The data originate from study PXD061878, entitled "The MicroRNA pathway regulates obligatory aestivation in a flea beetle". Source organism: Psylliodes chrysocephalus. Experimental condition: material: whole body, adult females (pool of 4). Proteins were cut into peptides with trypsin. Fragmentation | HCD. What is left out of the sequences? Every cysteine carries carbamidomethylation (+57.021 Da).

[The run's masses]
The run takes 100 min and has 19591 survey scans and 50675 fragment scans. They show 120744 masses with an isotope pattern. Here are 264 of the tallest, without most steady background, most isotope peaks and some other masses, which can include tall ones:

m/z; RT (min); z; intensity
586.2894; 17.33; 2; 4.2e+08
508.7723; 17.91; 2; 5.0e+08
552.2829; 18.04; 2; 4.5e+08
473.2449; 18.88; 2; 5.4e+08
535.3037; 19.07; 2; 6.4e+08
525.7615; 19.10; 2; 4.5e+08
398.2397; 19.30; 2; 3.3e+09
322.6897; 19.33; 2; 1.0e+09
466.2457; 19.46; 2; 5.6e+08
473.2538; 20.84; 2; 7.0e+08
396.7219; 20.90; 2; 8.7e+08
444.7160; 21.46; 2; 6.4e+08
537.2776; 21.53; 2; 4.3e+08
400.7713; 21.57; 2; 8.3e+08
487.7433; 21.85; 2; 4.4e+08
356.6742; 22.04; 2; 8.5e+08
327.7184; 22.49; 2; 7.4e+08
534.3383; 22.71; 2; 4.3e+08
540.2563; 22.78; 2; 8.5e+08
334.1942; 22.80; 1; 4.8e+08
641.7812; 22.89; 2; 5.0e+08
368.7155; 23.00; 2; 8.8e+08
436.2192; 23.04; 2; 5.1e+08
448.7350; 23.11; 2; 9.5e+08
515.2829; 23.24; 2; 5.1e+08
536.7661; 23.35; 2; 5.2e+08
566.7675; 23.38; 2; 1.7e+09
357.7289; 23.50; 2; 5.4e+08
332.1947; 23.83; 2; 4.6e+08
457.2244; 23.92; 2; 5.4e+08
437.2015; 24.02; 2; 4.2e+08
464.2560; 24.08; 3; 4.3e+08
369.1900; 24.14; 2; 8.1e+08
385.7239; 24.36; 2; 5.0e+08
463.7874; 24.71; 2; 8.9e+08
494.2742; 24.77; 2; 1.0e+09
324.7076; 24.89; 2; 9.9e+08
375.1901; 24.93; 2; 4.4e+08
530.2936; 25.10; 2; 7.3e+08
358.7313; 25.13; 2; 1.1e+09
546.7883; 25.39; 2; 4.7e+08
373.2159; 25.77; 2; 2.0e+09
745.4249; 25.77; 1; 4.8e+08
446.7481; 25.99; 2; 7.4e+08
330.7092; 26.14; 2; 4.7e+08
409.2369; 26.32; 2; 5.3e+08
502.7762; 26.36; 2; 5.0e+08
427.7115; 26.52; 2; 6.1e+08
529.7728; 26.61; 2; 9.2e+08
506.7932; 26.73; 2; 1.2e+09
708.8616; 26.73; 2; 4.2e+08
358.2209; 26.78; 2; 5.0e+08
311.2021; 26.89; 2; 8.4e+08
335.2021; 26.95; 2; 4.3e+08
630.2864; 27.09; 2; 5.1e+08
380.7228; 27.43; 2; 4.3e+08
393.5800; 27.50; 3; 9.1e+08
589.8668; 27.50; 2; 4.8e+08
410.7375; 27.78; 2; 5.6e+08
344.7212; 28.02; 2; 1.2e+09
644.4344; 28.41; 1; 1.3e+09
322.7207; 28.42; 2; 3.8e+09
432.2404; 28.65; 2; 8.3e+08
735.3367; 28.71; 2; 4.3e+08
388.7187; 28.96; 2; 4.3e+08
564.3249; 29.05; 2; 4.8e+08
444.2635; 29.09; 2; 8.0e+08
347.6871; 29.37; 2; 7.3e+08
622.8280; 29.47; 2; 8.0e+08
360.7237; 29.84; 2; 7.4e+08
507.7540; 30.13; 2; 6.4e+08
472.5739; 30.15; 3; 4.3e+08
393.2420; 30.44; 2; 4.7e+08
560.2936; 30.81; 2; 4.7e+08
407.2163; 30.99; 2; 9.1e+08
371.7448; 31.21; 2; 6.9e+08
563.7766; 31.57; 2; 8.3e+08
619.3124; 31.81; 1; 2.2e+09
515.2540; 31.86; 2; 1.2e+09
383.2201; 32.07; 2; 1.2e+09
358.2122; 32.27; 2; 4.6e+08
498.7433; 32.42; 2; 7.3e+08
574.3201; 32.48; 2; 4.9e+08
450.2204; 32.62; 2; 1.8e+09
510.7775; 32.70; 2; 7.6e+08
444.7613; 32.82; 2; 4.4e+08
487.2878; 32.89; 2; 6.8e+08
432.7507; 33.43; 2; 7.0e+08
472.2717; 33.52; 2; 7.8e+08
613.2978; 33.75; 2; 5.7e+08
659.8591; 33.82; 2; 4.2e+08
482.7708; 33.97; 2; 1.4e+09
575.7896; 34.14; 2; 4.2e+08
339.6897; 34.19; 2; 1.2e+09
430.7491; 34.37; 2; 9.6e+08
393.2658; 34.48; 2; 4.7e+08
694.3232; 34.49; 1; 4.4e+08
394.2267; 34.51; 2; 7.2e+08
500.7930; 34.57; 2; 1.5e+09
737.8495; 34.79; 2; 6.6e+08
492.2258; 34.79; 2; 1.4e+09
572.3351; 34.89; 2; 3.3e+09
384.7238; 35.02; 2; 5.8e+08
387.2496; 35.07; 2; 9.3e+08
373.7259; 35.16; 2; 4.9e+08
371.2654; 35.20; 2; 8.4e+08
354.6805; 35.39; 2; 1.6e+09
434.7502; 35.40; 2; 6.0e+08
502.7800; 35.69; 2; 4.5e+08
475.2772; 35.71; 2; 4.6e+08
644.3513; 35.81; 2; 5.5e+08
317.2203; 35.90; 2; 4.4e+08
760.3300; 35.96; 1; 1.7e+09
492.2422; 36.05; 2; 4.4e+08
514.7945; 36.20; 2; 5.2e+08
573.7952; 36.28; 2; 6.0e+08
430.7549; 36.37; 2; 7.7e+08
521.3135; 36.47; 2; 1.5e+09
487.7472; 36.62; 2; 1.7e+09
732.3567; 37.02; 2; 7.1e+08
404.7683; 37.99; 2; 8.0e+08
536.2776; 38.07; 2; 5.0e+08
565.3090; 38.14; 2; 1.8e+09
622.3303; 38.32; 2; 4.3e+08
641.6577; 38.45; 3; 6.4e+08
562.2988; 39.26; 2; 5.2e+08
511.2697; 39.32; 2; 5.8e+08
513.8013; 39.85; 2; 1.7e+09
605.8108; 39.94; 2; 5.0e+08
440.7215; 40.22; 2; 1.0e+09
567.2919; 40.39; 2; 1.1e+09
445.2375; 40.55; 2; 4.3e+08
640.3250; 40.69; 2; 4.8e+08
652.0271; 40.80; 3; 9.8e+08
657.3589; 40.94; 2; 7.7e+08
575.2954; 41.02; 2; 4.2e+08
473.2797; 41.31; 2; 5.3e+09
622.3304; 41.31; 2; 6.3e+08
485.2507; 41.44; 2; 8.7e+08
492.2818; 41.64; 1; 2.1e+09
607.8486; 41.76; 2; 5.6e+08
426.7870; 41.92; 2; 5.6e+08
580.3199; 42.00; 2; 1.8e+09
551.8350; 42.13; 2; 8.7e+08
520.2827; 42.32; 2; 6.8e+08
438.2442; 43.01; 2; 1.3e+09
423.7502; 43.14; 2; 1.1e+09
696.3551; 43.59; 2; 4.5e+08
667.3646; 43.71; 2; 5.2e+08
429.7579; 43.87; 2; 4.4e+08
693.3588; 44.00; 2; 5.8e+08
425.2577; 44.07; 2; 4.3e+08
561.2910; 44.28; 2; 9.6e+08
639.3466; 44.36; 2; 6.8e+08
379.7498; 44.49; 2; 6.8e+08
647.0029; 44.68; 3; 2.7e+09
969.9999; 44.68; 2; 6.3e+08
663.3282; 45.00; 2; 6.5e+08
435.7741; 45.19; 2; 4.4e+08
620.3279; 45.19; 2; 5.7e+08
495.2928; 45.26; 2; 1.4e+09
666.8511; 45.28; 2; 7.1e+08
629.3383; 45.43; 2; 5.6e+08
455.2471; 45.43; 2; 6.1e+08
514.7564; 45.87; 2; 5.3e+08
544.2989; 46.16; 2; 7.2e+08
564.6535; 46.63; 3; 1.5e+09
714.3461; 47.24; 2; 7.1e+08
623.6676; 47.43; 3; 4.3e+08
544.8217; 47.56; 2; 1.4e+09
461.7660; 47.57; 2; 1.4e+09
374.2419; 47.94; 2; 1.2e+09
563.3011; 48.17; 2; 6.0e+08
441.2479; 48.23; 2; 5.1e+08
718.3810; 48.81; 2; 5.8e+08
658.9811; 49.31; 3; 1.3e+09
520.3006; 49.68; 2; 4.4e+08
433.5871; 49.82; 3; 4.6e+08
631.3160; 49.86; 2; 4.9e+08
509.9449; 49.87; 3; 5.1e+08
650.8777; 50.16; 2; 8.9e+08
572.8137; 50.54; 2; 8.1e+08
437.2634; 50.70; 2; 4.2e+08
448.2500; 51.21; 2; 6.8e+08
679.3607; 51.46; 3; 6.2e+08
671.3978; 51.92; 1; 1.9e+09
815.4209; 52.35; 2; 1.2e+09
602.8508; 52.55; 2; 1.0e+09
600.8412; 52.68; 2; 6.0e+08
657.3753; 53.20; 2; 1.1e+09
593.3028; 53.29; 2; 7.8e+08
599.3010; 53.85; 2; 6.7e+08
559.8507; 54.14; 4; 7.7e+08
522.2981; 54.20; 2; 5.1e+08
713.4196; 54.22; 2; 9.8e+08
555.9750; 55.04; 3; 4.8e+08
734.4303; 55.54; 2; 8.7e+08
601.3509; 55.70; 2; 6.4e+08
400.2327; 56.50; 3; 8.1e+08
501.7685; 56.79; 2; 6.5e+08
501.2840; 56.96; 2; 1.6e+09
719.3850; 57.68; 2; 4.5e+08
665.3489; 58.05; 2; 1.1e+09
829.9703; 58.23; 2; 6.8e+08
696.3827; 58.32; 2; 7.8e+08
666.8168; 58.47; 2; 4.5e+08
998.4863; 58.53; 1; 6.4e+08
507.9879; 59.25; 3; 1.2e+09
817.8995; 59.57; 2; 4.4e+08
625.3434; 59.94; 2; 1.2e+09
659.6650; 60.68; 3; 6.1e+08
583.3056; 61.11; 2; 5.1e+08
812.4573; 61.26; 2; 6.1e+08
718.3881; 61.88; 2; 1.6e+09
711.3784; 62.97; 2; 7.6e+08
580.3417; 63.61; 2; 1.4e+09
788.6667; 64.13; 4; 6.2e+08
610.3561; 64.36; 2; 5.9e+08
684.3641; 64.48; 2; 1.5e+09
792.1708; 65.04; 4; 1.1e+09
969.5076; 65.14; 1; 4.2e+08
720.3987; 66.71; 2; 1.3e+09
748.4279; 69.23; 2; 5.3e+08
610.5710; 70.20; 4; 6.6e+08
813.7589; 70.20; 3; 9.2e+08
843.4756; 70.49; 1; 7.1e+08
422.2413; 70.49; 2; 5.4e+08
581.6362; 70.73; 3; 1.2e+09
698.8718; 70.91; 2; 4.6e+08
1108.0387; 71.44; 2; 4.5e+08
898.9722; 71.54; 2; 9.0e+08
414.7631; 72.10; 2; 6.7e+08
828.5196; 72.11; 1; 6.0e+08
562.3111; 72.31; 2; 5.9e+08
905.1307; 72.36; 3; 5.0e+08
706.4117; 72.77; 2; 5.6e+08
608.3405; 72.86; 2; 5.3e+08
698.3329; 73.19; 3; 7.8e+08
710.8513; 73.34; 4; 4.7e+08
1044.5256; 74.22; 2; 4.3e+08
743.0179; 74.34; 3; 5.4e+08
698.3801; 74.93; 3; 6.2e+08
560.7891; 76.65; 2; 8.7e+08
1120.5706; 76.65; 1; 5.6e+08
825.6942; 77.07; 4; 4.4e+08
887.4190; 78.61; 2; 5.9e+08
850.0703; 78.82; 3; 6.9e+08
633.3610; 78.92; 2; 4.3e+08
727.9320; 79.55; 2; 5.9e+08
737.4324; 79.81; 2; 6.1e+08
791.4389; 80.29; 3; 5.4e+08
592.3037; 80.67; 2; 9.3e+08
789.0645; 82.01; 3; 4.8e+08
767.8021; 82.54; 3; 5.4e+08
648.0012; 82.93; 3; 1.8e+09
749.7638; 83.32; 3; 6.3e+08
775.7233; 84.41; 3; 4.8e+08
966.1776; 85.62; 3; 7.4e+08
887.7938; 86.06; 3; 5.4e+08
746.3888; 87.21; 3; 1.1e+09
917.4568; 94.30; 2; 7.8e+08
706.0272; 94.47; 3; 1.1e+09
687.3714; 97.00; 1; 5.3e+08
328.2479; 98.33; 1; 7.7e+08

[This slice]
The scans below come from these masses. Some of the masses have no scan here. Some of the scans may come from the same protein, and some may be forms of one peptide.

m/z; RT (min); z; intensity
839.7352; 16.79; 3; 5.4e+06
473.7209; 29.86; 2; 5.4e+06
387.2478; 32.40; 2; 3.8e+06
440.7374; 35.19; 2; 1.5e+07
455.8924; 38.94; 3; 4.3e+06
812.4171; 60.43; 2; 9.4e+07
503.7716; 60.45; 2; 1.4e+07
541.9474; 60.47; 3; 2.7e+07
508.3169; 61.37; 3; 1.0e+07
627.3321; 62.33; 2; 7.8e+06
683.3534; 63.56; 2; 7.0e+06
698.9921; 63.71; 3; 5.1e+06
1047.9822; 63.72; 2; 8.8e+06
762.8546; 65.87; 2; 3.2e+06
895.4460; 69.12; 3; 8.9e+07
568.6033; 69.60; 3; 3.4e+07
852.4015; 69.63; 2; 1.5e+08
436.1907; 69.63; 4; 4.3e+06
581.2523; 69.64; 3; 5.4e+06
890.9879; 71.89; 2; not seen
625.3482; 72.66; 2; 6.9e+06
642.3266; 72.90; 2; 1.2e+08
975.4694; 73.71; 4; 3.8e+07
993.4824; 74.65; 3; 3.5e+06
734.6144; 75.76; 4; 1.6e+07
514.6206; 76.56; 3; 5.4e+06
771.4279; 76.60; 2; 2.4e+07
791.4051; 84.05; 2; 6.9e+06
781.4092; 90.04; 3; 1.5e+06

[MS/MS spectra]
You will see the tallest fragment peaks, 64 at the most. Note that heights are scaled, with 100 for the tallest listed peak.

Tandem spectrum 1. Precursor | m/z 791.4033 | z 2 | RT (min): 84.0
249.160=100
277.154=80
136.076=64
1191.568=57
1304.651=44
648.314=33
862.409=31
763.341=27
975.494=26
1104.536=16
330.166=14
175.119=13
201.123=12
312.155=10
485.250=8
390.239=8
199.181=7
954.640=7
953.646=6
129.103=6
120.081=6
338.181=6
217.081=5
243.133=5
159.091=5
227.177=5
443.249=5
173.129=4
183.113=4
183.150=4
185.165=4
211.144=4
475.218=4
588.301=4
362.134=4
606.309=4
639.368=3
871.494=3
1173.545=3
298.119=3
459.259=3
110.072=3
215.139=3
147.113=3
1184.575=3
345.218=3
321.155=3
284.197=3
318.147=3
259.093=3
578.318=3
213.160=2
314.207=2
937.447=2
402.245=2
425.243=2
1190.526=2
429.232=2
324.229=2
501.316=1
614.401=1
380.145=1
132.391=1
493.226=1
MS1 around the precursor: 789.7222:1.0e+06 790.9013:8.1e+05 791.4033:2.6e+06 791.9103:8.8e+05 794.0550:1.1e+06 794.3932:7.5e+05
Fragment assignments: none
Proposed sequence: unknown

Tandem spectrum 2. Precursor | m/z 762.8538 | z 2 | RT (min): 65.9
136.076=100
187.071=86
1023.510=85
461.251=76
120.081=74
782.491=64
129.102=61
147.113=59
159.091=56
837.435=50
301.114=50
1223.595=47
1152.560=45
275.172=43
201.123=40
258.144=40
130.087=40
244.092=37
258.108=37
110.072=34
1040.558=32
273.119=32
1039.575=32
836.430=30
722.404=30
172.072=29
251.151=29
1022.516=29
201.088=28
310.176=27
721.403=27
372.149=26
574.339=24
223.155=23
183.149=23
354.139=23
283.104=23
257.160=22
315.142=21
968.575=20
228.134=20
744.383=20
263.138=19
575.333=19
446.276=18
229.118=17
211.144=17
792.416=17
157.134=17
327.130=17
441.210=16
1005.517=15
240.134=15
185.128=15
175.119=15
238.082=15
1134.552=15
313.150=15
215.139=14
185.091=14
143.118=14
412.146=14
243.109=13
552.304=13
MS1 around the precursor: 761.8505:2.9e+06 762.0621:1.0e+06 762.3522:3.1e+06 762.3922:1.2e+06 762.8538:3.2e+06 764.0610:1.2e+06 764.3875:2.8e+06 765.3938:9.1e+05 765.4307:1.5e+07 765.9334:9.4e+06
Fragment assignments:
F immonium: 120.081
y1-H2O: 129.102
y1-NH3: 130.087
y1: 147.113
W immonium: 159.091
b3: 172.072
int GGE: 244.092
y2-H2O: 257.160
int GEA: 258.108
y2-NH3: 258.144
a4: 273.119
y2: 275.172
b4-H2O: 283.104
b4: 301.114
b5-H2O: 354.139
b5: 372.149
y3: 461.251
y4: 574.339
y5: 721.403
y5 13C: 722.404
y6: 836.430
y6 13C: 837.435
y7: 1022.516
Proposed sequence: GGGEAEWDFLWQK via the M+2 peak
Confidence: confident, 99%
Protein: Aminopeptidase (PSYICH_LOCUS12343, A0A9P0GDV7)

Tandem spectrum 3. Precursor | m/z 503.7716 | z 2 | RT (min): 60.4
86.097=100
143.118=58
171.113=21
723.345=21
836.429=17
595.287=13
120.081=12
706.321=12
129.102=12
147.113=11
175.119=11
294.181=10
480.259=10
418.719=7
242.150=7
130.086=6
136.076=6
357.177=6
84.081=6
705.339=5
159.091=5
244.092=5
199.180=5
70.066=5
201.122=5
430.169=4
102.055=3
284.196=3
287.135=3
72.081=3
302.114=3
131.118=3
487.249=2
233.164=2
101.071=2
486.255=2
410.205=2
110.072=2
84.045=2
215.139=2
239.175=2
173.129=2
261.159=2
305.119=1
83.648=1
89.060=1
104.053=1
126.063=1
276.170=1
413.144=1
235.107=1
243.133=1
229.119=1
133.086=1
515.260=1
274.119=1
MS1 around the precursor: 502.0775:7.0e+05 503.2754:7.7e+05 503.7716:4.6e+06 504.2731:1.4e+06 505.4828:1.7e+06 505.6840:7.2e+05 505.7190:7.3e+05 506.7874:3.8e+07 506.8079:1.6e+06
Fragment assignments:
Q-NH3 immonium: 84.045
K-NH3 immonium: 84.081
L/I immonium: 86.097
Q immonium: 101.071
F immonium: 120.081
y1-H2O: 129.102
y1-NH3: 130.086
a2: 143.118
y1: 147.113
W immonium: 159.091
b2: 171.113
int IQ: 242.150
int QD: 244.092
int DW-CO: 274.119
y2-H2O: 276.170
b3: 284.196
y2: 294.181
int DW: 302.114
int IQD: 357.177
y6-NH3^2: 410.205
y6^2: 418.719
int QDW: 430.169
y3: 480.259
y4: 595.287
y5-H2O: 705.339
y5-NH3: 706.321
y5: 723.345
y6: 836.429
Proposed sequence: GLIQDWFK
Confidence: confident, 99%
Protein: Uncharacterized protein (PSYICH_LOCUS1943, A0A9P0CIH3)

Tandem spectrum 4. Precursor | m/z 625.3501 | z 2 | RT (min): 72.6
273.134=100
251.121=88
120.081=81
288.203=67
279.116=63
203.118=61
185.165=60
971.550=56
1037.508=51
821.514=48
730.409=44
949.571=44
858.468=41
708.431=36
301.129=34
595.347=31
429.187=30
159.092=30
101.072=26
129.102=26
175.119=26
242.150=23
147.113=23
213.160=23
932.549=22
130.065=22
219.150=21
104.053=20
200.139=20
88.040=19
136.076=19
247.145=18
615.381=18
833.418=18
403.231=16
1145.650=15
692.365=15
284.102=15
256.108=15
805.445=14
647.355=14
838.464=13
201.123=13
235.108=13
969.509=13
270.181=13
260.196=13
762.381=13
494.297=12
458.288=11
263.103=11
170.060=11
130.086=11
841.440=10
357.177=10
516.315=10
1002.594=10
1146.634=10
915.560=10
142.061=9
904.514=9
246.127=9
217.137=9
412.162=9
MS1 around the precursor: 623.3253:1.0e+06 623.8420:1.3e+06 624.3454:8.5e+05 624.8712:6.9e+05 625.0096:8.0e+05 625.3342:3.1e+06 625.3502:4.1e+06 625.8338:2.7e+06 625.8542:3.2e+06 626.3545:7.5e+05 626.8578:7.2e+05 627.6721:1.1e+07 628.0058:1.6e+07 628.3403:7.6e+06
Fragment assignments:
Q immonium: 101.072
F immonium: 120.081
y1-H2O: 129.102
y1-NH3: 130.086
y1: 147.113
W immonium: 159.092
y2: 260.196
a2: 273.134
b2-NH3: 284.102
b2: 301.129
b3-NH3: 412.162
b3: 429.187
y4: 494.297
y5: 595.347
y6: 708.431
y7: 821.514
y8-NH3: 932.549
y8: 949.571
Proposed sequence: NWQLITSFLK
Confidence: confident, 99%
Protein: Aminopeptidase (PSYICH_LOCUS12343, A0A9P0GDV7)

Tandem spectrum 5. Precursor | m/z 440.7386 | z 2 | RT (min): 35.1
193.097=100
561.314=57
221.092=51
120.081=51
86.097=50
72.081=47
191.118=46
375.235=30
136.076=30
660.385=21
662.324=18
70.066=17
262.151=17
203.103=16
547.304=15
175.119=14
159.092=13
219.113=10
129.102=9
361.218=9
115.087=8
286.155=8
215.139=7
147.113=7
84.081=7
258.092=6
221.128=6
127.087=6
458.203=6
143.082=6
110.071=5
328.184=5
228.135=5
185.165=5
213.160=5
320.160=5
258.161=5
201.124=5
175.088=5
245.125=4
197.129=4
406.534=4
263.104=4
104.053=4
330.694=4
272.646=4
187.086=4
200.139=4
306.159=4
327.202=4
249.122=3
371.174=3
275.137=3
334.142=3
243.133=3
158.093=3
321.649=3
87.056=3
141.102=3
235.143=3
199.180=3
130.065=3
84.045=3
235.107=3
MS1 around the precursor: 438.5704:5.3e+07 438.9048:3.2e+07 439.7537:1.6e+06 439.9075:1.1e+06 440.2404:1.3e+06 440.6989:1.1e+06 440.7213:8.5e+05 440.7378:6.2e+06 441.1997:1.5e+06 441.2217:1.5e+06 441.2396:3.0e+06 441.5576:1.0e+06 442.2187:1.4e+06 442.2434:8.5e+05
Fragment assignments:
V immonium: 72.081
L/I immonium: 86.097
Y immonium: 136.076
y1-NH3: 158.093
W immonium: 159.092
y1: 175.119
a2: 193.097
int LS: 201.124
b2: 221.092
y2-NH3: 245.125
int VW-CO: 258.161
y2: 262.151
y4-NH3^2: 272.646
int VW: 286.155
b3: 320.160
y5^2: 330.694
y3: 375.235
y4: 561.314
y5: 660.385
Proposed sequence: GYVWLSR
Confidence: confident, 99%
Protein: Uncharacterized protein (PSYICH_LOCUS1887, A0A9P0CHU3)

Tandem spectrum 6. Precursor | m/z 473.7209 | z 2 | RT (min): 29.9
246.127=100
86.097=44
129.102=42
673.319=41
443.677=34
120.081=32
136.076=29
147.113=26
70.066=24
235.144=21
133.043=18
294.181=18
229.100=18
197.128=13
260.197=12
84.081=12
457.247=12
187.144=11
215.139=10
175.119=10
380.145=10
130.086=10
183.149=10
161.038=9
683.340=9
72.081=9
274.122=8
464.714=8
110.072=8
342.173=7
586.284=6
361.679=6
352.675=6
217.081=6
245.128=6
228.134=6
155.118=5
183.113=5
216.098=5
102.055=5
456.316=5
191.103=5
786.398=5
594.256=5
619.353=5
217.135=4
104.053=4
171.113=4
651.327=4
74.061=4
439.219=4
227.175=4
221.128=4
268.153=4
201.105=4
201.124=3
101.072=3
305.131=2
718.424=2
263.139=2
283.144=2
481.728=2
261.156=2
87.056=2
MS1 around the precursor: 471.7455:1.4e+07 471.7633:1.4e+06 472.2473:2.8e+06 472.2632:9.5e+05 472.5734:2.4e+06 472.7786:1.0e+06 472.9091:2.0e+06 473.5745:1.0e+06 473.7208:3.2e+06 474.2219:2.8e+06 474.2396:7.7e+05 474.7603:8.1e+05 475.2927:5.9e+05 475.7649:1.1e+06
Fragment assignments:
K-NH3 immonium: 84.081
L/I immonium: 86.097
E immonium: 102.055
y1-H2O: 129.102
y1-NH3: 130.086
a1: 133.043
Y immonium: 136.076
y1: 147.113
a2: 246.127
b2: 274.122
y3: 439.219
parent-H2O^2: 464.714
y5: 673.319
y6: 786.398
Proposed sequence: CLAYYEK
Confidence: probable, 85%
Protein: Aminopeptidase (PSYICH_LOCUS12343, A0A9P0GDV7)

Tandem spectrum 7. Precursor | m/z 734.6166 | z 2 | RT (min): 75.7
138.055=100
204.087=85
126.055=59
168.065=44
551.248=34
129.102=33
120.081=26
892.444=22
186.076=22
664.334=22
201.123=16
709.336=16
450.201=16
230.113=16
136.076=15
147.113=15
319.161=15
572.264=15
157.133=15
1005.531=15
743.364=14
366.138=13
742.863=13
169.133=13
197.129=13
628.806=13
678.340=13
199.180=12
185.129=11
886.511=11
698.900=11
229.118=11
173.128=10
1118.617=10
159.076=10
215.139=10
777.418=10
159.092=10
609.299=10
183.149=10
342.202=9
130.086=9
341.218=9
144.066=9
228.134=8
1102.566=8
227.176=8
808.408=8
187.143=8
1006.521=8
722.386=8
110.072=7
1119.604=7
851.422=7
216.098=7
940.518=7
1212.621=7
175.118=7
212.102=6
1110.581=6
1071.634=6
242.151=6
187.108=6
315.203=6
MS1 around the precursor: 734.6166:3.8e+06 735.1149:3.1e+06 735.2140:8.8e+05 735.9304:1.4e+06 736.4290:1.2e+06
Fragment assignments: none
Proposed sequence: not identified

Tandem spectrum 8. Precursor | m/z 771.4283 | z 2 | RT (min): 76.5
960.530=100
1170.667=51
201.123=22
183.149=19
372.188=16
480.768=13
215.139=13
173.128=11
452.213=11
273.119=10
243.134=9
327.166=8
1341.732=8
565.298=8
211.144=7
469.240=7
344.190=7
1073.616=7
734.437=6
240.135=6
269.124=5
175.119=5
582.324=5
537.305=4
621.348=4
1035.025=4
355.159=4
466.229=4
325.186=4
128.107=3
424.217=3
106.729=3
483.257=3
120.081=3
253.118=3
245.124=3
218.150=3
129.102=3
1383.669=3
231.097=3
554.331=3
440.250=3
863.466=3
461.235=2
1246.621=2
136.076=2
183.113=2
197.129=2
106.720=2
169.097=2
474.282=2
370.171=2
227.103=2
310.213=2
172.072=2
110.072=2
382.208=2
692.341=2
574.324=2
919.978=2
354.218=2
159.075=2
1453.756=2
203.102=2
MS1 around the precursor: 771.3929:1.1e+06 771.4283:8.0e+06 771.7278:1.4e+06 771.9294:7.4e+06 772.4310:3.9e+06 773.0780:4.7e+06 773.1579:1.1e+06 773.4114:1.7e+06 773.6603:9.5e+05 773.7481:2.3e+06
Fragment assignments:
F immonium: 120.081
int TG: 159.075
int GN: 172.072
a2: 173.128
y1: 175.119
b2-H2O: 183.113
int PL-CO: 183.149
b2: 201.123
int PL: 211.144
int EI-CO: 215.139
int PE: 227.103
b3-H2O: 240.135
int EI: 243.134
int GNP: 269.124
int TGN: 273.119
int NPL: 325.186
a4: 344.190
b4-NH3: 355.159
int TGNP: 370.171
b4: 372.188
int GNPL: 382.208
b5-NH3: 452.213
b5: 469.240
y3: 474.282
y7^2: 480.768
a6: 554.331
b6-NH3: 565.298
b6: 582.324
y4: 621.348
y5: 734.437
y7: 960.530
y8: 1073.616
y9: 1170.667
y11: 1341.732
Proposed sequence: VTGNPLPEIFWLR
Confidence: likely, 75%

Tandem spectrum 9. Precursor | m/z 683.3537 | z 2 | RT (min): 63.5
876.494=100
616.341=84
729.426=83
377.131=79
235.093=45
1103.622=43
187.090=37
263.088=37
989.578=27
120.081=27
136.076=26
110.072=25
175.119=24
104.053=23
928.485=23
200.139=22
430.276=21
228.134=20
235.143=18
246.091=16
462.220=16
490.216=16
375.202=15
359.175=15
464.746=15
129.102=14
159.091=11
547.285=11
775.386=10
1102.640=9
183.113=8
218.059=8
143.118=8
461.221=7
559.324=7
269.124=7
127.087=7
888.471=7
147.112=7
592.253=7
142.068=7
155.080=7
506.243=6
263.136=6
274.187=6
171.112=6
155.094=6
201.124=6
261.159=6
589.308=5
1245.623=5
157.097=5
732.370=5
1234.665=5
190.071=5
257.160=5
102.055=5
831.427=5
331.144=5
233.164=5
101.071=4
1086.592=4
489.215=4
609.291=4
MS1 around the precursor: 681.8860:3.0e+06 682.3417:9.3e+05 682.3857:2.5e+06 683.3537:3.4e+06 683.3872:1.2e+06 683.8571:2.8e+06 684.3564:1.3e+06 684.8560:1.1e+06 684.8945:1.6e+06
Fragment assignments:
E immonium: 102.055
M immonium: 104.053
F immonium: 120.081
int GV-CO: 129.102
int LG-CO: 143.118
int GV: 157.097
int LG: 171.112
y1: 175.119
int NL-CO: 200.139
int NL: 228.134
int LF-CO: 233.164
a2: 235.093
int MN: 246.091
y2-NH3: 257.160
int LF: 261.159
b2: 263.088
y2: 274.187
int MNL: 359.175
int NLF: 375.202
b3: 377.131
y4: 430.276
a4: 462.220
b4: 490.216
int MNLF: 506.243
y5: 559.324
y6: 616.341
y7: 729.426
y8: 876.494
y9: 989.578
y10-NH3: 1086.592
y10: 1103.622
y11: 1234.665
Proposed sequence: MMNLFLGEGVVR
Confidence: confident, 99%
Protein: Aminopeptidase (PSYICH_LOCUS12343, A0A9P0GDV7)

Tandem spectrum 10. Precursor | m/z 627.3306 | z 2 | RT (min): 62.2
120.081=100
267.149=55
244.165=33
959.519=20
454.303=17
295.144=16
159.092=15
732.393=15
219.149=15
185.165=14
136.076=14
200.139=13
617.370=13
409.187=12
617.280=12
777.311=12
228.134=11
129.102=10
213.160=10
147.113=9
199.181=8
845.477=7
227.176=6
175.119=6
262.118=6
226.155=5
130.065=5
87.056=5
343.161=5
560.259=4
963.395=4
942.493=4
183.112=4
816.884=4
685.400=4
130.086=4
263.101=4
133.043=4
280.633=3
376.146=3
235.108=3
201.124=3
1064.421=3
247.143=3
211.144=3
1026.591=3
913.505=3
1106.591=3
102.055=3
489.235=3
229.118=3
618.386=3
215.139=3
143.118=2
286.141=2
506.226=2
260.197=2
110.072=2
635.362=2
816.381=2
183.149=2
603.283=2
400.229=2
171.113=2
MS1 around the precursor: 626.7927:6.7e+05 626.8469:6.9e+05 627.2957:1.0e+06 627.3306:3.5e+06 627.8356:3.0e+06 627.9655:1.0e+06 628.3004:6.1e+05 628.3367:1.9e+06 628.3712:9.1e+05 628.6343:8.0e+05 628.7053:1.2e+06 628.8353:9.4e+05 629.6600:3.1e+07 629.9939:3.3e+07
Fragment assignments:
N immonium: 87.056
F immonium: 120.081
y1-H2O: 129.102
y1-NH3: 130.086
Y immonium: 136.076
y1: 147.113
int PL-CO: 183.149
int NI-CO: 200.139
int ID-CO: 201.124
int PL: 211.144
y2-H2O: 226.155
int NI: 228.134
int ID: 229.118
y2: 244.165
int FN: 262.118
a2: 267.149
b2: 295.144
int NID: 343.161
b3: 409.187
y4: 454.303
int IDYP: 489.235
int NIDY: 506.226
y5: 617.370
y6: 732.393
y7: 845.477
y8-NH3: 942.493
y8: 959.519
y9: 1106.591
Proposed sequence: FFNIDYPLPK
Confidence: confident, 99%
Protein: Aminopeptidase (PSYICH_LOCUS12343, A0A9P0GDV7)

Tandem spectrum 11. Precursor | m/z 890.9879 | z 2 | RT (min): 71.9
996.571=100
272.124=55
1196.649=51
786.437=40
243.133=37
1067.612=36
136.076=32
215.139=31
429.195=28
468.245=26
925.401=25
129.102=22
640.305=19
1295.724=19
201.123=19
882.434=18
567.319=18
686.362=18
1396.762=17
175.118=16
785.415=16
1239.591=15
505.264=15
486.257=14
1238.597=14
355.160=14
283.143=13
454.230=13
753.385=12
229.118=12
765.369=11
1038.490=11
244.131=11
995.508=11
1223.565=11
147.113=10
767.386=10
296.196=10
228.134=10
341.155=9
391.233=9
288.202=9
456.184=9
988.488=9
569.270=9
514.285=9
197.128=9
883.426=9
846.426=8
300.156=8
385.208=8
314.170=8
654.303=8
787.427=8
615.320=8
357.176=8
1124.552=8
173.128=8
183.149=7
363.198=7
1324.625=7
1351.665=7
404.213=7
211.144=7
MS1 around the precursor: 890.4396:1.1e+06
Fragment assignments:
y1-H2O: 129.102
y1: 147.113
int TV-CO: 173.128
int PL-CO: 183.149
int LT-H2O: 197.128
int TV: 201.123
int PL: 211.144
int LT: 215.139
int VE: 229.118
a3: 244.131
b3: 272.124
int VEA: 300.156
b4: 385.208
y4: 404.213
b5-H2O: 468.245
b5: 486.257
y5: 505.264
b6-H2O: 567.319
b8-H2O: 767.386
y8: 786.437
y10: 996.571
y11: 1067.612
y12: 1196.649
y13: 1295.724
y14: 1396.762
Proposed sequence: DGVLTVEAPLPAITAGEK
Confidence: confident, 99%
Protein: SHSP domain-containing protein (PSYICH_LOCUS2266, A0A9P0CE44)

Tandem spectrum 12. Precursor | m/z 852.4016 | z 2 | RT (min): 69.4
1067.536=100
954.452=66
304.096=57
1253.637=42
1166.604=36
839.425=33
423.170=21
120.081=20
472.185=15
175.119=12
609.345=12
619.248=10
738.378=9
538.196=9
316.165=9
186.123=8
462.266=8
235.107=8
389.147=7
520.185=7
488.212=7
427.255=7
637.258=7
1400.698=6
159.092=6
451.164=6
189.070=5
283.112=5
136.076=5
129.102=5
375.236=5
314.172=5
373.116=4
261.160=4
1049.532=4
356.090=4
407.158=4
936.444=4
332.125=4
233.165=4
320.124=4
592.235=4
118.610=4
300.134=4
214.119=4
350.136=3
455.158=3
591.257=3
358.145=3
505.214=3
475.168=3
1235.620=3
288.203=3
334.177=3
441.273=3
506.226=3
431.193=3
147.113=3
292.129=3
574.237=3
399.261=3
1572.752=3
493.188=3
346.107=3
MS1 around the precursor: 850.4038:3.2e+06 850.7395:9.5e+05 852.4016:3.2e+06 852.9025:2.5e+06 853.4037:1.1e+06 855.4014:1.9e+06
Fragment assignments:
F immonium: 120.081
y1: 175.119
b2: 189.070
int FS: 235.107
y2: 288.203
b3: 304.096
int FSV-H2O: 316.165
int GDF: 320.124
int DFS-H2O: 332.125
int FSV: 334.177
int DFS: 350.136
y3: 375.236
int GDFS: 407.158
a4: 423.170
b4: 451.164
y4: 462.266
b5-H2O: 520.185
b5: 538.196
y6: 738.378
y7: 839.425
y8-H2O: 936.444
y8: 954.452
y9-H2O: 1049.532
y9: 1067.536
y10: 1166.604
y11-H2O: 1235.620
y11: 1253.637
y12: 1400.698
y14: 1572.752
Proposed sequence: MGDFSVIDTEFSSIR
Confidence: confident, 99%
Protein: SHSP domain-containing protein (PSYICH_LOCUS2266, A0A9P0CE44)

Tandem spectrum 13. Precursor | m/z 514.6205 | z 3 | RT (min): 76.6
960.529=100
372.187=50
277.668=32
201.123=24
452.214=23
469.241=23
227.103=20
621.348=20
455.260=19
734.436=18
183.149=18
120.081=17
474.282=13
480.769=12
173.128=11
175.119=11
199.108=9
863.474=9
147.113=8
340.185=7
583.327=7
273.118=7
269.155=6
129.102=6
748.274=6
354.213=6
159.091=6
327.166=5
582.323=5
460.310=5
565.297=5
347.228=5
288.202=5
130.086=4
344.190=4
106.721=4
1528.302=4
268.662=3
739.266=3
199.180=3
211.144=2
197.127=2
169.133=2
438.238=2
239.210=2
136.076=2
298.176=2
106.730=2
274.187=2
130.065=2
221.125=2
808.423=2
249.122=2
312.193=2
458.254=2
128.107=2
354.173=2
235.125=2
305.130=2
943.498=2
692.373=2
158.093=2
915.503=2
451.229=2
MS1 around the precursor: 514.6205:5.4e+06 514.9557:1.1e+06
Fragment assignments:
F immonium: 120.081
y1-NH3: 158.093
W immonium: 159.091
a2: 173.128
y1: 175.119
int PL-CO: 183.149
int PE-CO: 199.108
b2: 201.123
int PL: 211.144
int PE: 227.103
int TGN: 273.118
y2: 288.202
int LPE: 340.185
a4: 344.190
b4: 372.187
b5-H2O: 451.229
b5-NH3: 452.214
b5: 469.241
y3: 474.282
y7^2: 480.769
b6-NH3: 565.297
b6: 582.323
y4: 621.348
y5: 734.436
b8: 808.423
y6: 863.474
y7-NH3: 943.498
y7: 960.529
Proposed sequence: VTGNPLPEIFWLR
Confidence: likely, 75%

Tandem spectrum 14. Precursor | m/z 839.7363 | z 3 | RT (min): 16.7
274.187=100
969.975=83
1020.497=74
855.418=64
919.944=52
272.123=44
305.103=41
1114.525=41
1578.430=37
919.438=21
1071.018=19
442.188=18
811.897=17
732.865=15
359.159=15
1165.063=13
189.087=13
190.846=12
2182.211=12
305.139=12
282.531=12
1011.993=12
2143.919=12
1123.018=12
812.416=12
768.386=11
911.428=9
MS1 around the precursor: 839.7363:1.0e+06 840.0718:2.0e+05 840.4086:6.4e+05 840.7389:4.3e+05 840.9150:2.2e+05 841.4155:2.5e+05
Fragment assignments:
b2: 189.087
b3-H2O: 272.123
y2: 274.187
b4-H2O: 359.159
y13^2: 732.865
y14^2: 768.386
y15^2: 811.897
y16^2: 855.418
y17^2: 919.438
y18^2: 969.975
y19-NH3^2: 1011.993
y19^2: 1020.497
y20^2: 1071.018
y21^2: 1114.525
y22^2: 1165.063
Proposed sequence: STTSTTTQSSAGQDLAHRPSNDVR
Confidence: probable, 90%
Protein: SHSP domain-containing protein (PSYICH_LOCUS2266, A0A9P0CE44)

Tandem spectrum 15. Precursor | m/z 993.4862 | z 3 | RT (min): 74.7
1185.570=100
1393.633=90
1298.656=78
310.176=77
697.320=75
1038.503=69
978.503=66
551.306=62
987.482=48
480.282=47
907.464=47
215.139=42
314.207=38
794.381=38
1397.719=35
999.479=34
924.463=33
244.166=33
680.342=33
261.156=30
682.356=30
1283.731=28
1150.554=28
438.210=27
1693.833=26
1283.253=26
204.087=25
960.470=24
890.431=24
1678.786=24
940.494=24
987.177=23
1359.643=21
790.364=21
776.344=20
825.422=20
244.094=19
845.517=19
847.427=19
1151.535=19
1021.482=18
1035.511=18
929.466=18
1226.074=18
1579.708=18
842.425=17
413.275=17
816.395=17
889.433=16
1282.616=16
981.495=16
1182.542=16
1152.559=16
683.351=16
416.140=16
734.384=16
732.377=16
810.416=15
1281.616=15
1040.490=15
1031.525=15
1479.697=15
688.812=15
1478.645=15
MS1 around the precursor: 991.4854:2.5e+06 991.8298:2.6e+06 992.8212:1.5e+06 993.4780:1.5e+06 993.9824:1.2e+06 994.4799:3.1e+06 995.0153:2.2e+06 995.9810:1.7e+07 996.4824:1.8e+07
Fragment assignments:
int EN: 244.094
y2: 310.176
int GDNE: 416.140
b4: 438.210
y4: 480.282
b6: 680.342
y6: 682.356
b13-NH3^2: 688.812
b13^2: 697.320
b14^2: 790.364
b7: 794.381
y7: 810.416
b8-NH3: 890.431
b8: 907.464
y8: 924.463
b9: 978.503
y9-NH3: 1021.482
b10: 1035.511
y9: 1038.503
b11: 1150.554
y10: 1185.570
y11-NH3: 1281.616
y11-NH3 13C: 1282.616
y11: 1298.656
b13: 1393.633
y12: 1397.719
b14: 1579.708
b15: 1678.786
Proposed sequence: HSNVIENLAGDNEWVIFNNQMAGIYK via the M+2 peak
Confidence: confident, 99%
Protein: Aminopeptidase (PSYICH_LOCUS12343, A0A9P0GDV7)

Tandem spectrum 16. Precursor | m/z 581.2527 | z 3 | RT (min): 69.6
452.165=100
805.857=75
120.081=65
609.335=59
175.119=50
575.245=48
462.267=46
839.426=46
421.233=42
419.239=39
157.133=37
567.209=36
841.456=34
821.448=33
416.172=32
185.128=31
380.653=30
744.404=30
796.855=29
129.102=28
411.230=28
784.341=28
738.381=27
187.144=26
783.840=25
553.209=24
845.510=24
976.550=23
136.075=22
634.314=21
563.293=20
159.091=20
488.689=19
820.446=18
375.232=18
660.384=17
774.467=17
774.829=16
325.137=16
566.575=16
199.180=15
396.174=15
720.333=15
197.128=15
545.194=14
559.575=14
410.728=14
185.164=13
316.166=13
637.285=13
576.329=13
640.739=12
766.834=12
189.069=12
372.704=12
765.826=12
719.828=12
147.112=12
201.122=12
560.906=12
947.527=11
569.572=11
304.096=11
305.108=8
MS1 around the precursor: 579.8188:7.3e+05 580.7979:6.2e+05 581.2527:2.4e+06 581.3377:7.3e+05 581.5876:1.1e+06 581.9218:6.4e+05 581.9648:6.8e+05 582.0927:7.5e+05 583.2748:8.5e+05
Against scan 12, this peptide measures about 37.95 Da heavier. Recurring here: that scan's b2, b3, y1, y3, y4, y6 and y7.
Fragment assignments:
F immonium: 120.081
y1: 175.119
b2: 189.069
b3: 304.096
y3: 375.232
y4: 462.267
parent-H2O^3: 575.245
y5: 609.335
y11-H2O^2: 637.285
y12^2: 719.828
y12^2 13C: 720.333
y6: 738.381
y14-H2O^2: 796.855
y14^2: 805.857
y7: 839.426
Proposed sequence: MGDFSVIDTEFSSIR, carrying a calcium ion in place of two protons (+37.947 Da) at an undetermined site
Confidence: probable, 90%
Protein: SHSP domain-containing protein (PSYICH_LOCUS2266, A0A9P0CE44)

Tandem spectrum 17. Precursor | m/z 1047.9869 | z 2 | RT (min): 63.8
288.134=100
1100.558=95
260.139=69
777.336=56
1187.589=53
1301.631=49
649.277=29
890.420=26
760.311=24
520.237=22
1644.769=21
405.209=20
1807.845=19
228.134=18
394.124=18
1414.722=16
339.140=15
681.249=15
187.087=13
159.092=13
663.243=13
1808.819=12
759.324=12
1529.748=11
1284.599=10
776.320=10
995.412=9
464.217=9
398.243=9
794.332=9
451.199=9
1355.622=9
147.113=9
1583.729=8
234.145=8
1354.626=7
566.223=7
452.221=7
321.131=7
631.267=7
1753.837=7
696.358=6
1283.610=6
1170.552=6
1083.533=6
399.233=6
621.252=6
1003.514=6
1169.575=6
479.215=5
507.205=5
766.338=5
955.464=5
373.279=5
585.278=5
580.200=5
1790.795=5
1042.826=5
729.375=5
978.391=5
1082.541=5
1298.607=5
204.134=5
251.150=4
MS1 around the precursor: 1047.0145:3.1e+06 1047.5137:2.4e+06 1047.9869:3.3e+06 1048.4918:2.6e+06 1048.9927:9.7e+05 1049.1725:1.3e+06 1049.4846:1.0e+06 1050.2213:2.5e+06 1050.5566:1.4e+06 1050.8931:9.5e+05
Fragment assignments:
y1: 147.113
W immonium: 159.092
int LN: 228.134
y2: 234.145
a2: 260.139
b2: 288.134
int YDD: 394.124
y4: 405.209
b3: 451.199
int YDDL: 507.205
y5: 520.237
b4: 566.223
int WYDD: 580.200
y6-H2O: 631.267
y6: 649.277
b5-H2O: 663.243
b5: 681.249
int PLIQED: 696.358
y7-H2O: 759.324
y7-NH3: 760.311
a6: 766.338
b6-H2O: 776.320
y7: 777.336
b6: 794.332
y8: 890.420
b8-NH3: 978.391
b8: 995.412
y9: 1003.514
y10-H2O: 1082.541
y10-NH3: 1083.533
y10: 1100.558
y11-H2O: 1169.575
y11-NH3: 1170.552
y11: 1187.589
y12-H2O: 1283.610
y12-NH3: 1284.599
y12: 1301.631
y13: 1414.722
y14: 1529.748
y15: 1644.769
y16-NH3: 1790.795
y16: 1807.845
Proposed sequence: TWYDDLNSPLIQEDGNSK
Confidence: confident, 99%
Protein: SHSP domain-containing protein (PSYICH_LOCUS2266, A0A9P0CE44)

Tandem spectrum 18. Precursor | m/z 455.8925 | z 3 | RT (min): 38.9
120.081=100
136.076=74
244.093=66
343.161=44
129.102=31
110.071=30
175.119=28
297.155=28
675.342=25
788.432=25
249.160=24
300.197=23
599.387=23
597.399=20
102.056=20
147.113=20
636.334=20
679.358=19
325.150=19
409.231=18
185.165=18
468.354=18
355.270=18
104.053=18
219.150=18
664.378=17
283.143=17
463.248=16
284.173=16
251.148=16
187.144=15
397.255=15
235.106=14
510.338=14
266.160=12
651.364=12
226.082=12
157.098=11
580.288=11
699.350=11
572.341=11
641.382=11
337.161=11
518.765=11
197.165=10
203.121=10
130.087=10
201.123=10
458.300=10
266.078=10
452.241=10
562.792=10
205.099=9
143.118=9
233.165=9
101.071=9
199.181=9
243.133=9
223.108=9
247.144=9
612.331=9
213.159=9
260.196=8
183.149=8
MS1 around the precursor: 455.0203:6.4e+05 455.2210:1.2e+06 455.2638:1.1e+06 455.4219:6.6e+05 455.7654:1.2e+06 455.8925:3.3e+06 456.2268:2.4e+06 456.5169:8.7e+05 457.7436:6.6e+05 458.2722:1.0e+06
Fragment assignments:
Q immonium: 101.071
M immonium: 104.053
H immonium: 110.071
F immonium: 120.081
y1-H2O: 129.102
y1-NH3: 130.087
Y immonium: 136.076
y1: 147.113
y2-H2O: 266.160
y2: 284.173
y3: 397.255
y7^2: 452.241
y4: 510.338
y5: 641.382
Proposed sequence: NGQYDFMLLHK
Confidence: confident, 99%
Protein: Uncharacterized protein (PSYICH_LOCUS1943, A0A9P0CIH3)

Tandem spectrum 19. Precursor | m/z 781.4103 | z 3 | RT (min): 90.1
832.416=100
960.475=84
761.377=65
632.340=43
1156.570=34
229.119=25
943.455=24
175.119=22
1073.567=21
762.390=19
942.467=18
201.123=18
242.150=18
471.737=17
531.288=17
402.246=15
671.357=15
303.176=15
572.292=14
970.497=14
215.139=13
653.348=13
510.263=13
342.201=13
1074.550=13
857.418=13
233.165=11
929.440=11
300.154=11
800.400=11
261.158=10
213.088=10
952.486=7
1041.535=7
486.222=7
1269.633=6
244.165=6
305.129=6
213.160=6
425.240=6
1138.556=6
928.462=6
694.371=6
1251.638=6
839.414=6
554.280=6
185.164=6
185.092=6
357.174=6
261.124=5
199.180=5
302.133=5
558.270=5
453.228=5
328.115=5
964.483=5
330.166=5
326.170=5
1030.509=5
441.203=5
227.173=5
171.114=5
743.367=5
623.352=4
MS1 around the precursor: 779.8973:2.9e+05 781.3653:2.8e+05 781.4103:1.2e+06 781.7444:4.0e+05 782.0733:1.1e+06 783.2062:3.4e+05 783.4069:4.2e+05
Fragment assignments:
int GL: 171.114
y1: 175.119
int LL-CO: 199.180
a2: 201.123
int LT: 215.139
int LL: 227.173
b2: 229.119
int LQ: 242.150
int EGL: 300.154
int AET: 302.133
y2: 303.176
int DLT: 330.166
b3: 342.201
int EVQ: 357.174
y3: 402.246
b4-H2O: 425.240
y8-H2O^2: 471.737
y4: 531.288
b5-H2O: 554.280
b5: 572.292
y5: 632.340
b6-H2O: 653.348
b6: 671.357
y6-H2O: 743.367
y6: 761.377
b7: 800.400
y7: 832.416
b8-H2O: 839.414
b8: 857.418
y8-H2O: 942.467
y8-NH3: 943.455
b9-H2O: 952.486
y8: 960.475
b9: 970.497
b10: 1041.535
y9: 1073.567
b11-H2O: 1138.556
b11: 1156.570
b12-H2O: 1251.638
b12: 1269.633
Proposed sequence: LDLTEVEGLADLLQAETEVQR
Confidence: confident, 99%
Protein: tRNA modification GTPase GTPBP3, mitochondrial (PSYICH_LOCUS10594, A0A9P0GBS5)

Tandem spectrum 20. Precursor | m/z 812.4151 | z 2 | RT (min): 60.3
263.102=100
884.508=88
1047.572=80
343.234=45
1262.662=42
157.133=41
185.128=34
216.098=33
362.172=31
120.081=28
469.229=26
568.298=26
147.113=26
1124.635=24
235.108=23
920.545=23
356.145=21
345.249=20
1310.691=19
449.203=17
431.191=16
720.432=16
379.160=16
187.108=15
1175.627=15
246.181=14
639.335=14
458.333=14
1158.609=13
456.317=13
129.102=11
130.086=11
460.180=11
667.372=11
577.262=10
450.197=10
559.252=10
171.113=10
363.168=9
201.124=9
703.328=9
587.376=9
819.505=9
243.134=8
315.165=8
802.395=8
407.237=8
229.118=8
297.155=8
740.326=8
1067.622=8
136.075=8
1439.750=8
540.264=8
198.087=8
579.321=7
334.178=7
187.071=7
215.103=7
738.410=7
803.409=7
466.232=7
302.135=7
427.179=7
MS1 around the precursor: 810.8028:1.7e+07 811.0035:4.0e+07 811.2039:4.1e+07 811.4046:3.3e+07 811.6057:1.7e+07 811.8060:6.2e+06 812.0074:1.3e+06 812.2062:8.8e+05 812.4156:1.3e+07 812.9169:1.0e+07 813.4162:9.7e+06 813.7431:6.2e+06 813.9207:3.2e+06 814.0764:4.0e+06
Fragment assignments:
F immonium: 120.081
y1-H2O: 129.102
y1-NH3: 130.086
Y immonium: 136.075
y1: 147.113
int VS: 187.108
int SQ-H2O: 198.087
int DV: 215.103
int SQ: 216.098
a2: 235.108
int EI: 243.134
y2: 246.181
b2: 263.102
int VSQ-H2O: 297.155
int DVS: 302.135
int VSQ: 315.165
a3: 334.178
y3: 345.249
int PEE: 356.145
b3: 362.172
int QYA: 363.168
int SQY: 379.160
y7^2: 407.237
int APEE: 427.179
b4-H2O: 431.191
b4: 449.203
int SQYA: 450.197
y4: 458.333
int PEEI: 469.229
b5-H2O: 559.252
int PEEIV: 568.298
b5: 577.262
y5: 587.376
b6: 740.326
parent-H2O^2: 803.409
y8: 884.508
y9: 1047.572
y10-NH3: 1158.609
y10: 1175.627
y11: 1262.662
Proposed sequence: FDVSQYAPEEIVVK
Confidence: confident, 99%
Protein: SHSP domain-containing protein (PSYICH_LOCUS2266, A0A9P0CE44)

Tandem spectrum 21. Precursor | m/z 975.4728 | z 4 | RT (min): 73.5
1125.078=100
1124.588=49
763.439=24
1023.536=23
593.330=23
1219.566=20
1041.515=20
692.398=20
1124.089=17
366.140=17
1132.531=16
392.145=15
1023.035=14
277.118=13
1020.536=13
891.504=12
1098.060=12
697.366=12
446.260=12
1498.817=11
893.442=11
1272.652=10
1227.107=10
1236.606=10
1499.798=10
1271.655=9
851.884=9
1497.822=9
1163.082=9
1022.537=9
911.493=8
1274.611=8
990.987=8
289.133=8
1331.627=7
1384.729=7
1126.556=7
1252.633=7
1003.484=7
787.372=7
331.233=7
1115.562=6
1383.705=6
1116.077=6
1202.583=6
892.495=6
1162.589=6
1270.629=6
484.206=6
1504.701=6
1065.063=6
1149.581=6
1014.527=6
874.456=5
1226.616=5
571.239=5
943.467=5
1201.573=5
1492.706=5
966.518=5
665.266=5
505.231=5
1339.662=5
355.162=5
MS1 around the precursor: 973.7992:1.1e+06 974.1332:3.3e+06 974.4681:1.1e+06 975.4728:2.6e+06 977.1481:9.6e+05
Fragment assignments:
b2: 277.118
int CK: 289.133
y3: 331.233
int PQE: 355.162
b3: 392.145
y4: 446.260
int PQEE: 484.206
b4: 505.231
y5: 593.330
b5: 665.266
y6: 692.398
y7: 763.439
b13^2: 787.372
b14^2: 851.884
y8-NH3: 874.456
y8: 891.504
y24^3: 893.442
y18^2: 990.987
b8: 1003.484
y9: 1020.536
y19^2: 1041.515
y20^2: 1098.060
b9: 1132.531
y10: 1149.581
y21^2: 1162.589
y21^2 13C: 1163.082
b10-H2O: 1201.573
b10-H2O 13C: 1202.583
b10: 1219.566
y22^2: 1227.107
y11: 1236.606
b22^2: 1274.611
y24^2: 1339.662
Proposed sequence: FEDLCKPLESPQEEITSSVKDDLSEEQAVFDIAK via the M+2 peak
Confidence: confident, 99%
Protein: Uncharacterized protein (PSYICH_LOCUS1629, A0A9P0G777)

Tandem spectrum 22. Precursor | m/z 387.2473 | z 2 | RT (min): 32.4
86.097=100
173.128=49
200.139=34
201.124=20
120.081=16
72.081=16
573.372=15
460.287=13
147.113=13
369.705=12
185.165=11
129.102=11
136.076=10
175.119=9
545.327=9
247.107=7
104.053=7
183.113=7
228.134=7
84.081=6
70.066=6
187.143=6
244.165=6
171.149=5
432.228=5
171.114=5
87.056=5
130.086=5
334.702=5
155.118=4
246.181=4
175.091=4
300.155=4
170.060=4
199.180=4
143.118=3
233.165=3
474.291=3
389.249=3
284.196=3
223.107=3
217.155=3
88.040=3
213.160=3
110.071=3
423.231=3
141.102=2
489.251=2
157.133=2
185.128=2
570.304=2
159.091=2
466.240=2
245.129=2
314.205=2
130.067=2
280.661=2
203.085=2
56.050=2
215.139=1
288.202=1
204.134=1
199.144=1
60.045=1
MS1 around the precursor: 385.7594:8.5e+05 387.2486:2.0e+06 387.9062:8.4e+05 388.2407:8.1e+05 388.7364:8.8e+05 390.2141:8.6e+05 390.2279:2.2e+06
Fragment assignments:
a1: 60.045
L/I immonium: 86.097
int LA-CO: 157.133
a2: 173.128
y1: 175.119
b2-H2O: 183.113
int LA: 185.128
int TL-CO: 187.143
b2: 201.124
int TL: 215.139
y2: 288.202
b3: 314.205
y3: 389.249
y4: 460.287
y5: 573.372
Proposed sequence: SLLATLR
Confidence: confident, 98%
Protein: Translation elongation factor EFTs/EF1B dimerisation domain-containing protein (PSYICH_LOCUS3567, A0A9P0CK33)

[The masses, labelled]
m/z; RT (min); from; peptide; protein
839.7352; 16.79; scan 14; STTSTTTQSSAGQDLAHRPSNDVR; SHSP domain-containing protein (A0A9P0CE44)
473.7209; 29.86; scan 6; CLAYYEK; Aminopeptidase (A0A9P0GDV7)
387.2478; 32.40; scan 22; SLLATLR; Translation elongation factor EFTs/EF1B dimerisation domain-containing protein (A0A9P0CK33)
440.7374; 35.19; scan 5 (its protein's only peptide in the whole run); GYVWLSR; Uncharacterized protein (A0A9P0CHU3) (rests on one peptide)
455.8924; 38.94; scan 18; NGQYDFMLLHK; Uncharacterized protein (A0A9P0CIH3)
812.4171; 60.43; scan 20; FDVSQYAPEEIVVK; SHSP domain-containing protein (A0A9P0CE44)
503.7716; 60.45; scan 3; GLIQDWFK; Uncharacterized protein (A0A9P0CIH3)
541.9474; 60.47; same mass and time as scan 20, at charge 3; FDVSQYAPEEIVVK; SHSP domain-containing protein (A0A9P0CE44)
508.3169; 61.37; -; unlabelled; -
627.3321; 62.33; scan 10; FFNIDYPLPK; Aminopeptidase (A0A9P0GDV7)
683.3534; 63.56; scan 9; MMNLFLGEGVVR; Aminopeptidase (A0A9P0GDV7)
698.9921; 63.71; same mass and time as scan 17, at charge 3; TWYDDLNSPLIQEDGNSK; SHSP domain-containing protein (A0A9P0CE44)
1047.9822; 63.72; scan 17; TWYDDLNSPLIQEDGNSK; SHSP domain-containing protein (A0A9P0CE44)
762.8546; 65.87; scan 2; GGGEAEWDFLWQK via the M+2 peak; Aminopeptidase (A0A9P0GDV7)
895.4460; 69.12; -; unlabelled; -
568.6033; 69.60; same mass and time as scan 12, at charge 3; MGDFSVIDTEFSSIR; SHSP domain-containing protein (A0A9P0CE44)
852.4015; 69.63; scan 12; MGDFSVIDTEFSSIR; SHSP domain-containing protein (A0A9P0CE44)
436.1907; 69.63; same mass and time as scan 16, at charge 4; MGDFSVIDTEFSSIR plus a calcium ion in place of two protons (+37.947 Da), site not determined; SHSP domain-containing protein (A0A9P0CE44)
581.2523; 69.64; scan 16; MGDFSVIDTEFSSIR + a calcium ion in place of two protons (+37.947 Da) (site open); SHSP domain-containing protein (A0A9P0CE44)
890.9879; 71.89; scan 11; DGVLTVEAPLPAITAGEK; SHSP domain-containing protein (A0A9P0CE44)
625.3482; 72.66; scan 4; NWQLITSFLK; Aminopeptidase (A0A9P0GDV7)
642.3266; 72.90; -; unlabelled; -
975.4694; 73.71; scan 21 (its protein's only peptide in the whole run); FEDLCKPLESPQEEITSSVKDDLSEEQAVFDIAK via the M+2 peak; Uncharacterized protein (A0A9P0G777) (rests on one peptide)
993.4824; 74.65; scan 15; HSNVIENLAGDNEWVIFNNQMAGIYK via the M+2 peak; Aminopeptidase (A0A9P0GDV7)
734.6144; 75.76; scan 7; unlabelled; -
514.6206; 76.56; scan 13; VTGNPLPEIFWLR (uncertain); -
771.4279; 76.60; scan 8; VTGNPLPEIFWLR (uncertain); -
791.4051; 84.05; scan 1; unlabelled; -
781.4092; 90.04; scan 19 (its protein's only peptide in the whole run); LDLTEVEGLADLLQAETEVQR; tRNA modification GTPase GTPBP3, mitochondrial (A0A9P0GBS5) (rests on one peptide)

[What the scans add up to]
- Scans 2, 4, 6, 9, 10 and 15: 6 peptides of Aminopeptidase (PSYICH_LOCUS12343, A0A9P0GDV7). These scans cover residues 266-282, 425-436, 553-578, 585-594 and 750-762 of its 918 residues.
- Scans 3 and 18: 2 peptides of Uncharacterized protein (PSYICH_LOCUS1943, A0A9P0CIH3). These scans cover residues 72-79 and 240-250 of its 274 residues.
- Scans 11, 12, 14, 16, 17 and 20: 5 peptides of SHSP domain-containing protein (PSYICH_LOCUS2266, A0A9P0CE44). These scans cover residues 13-27, 59-100, 106-119 and 166-183 of its 189 residues.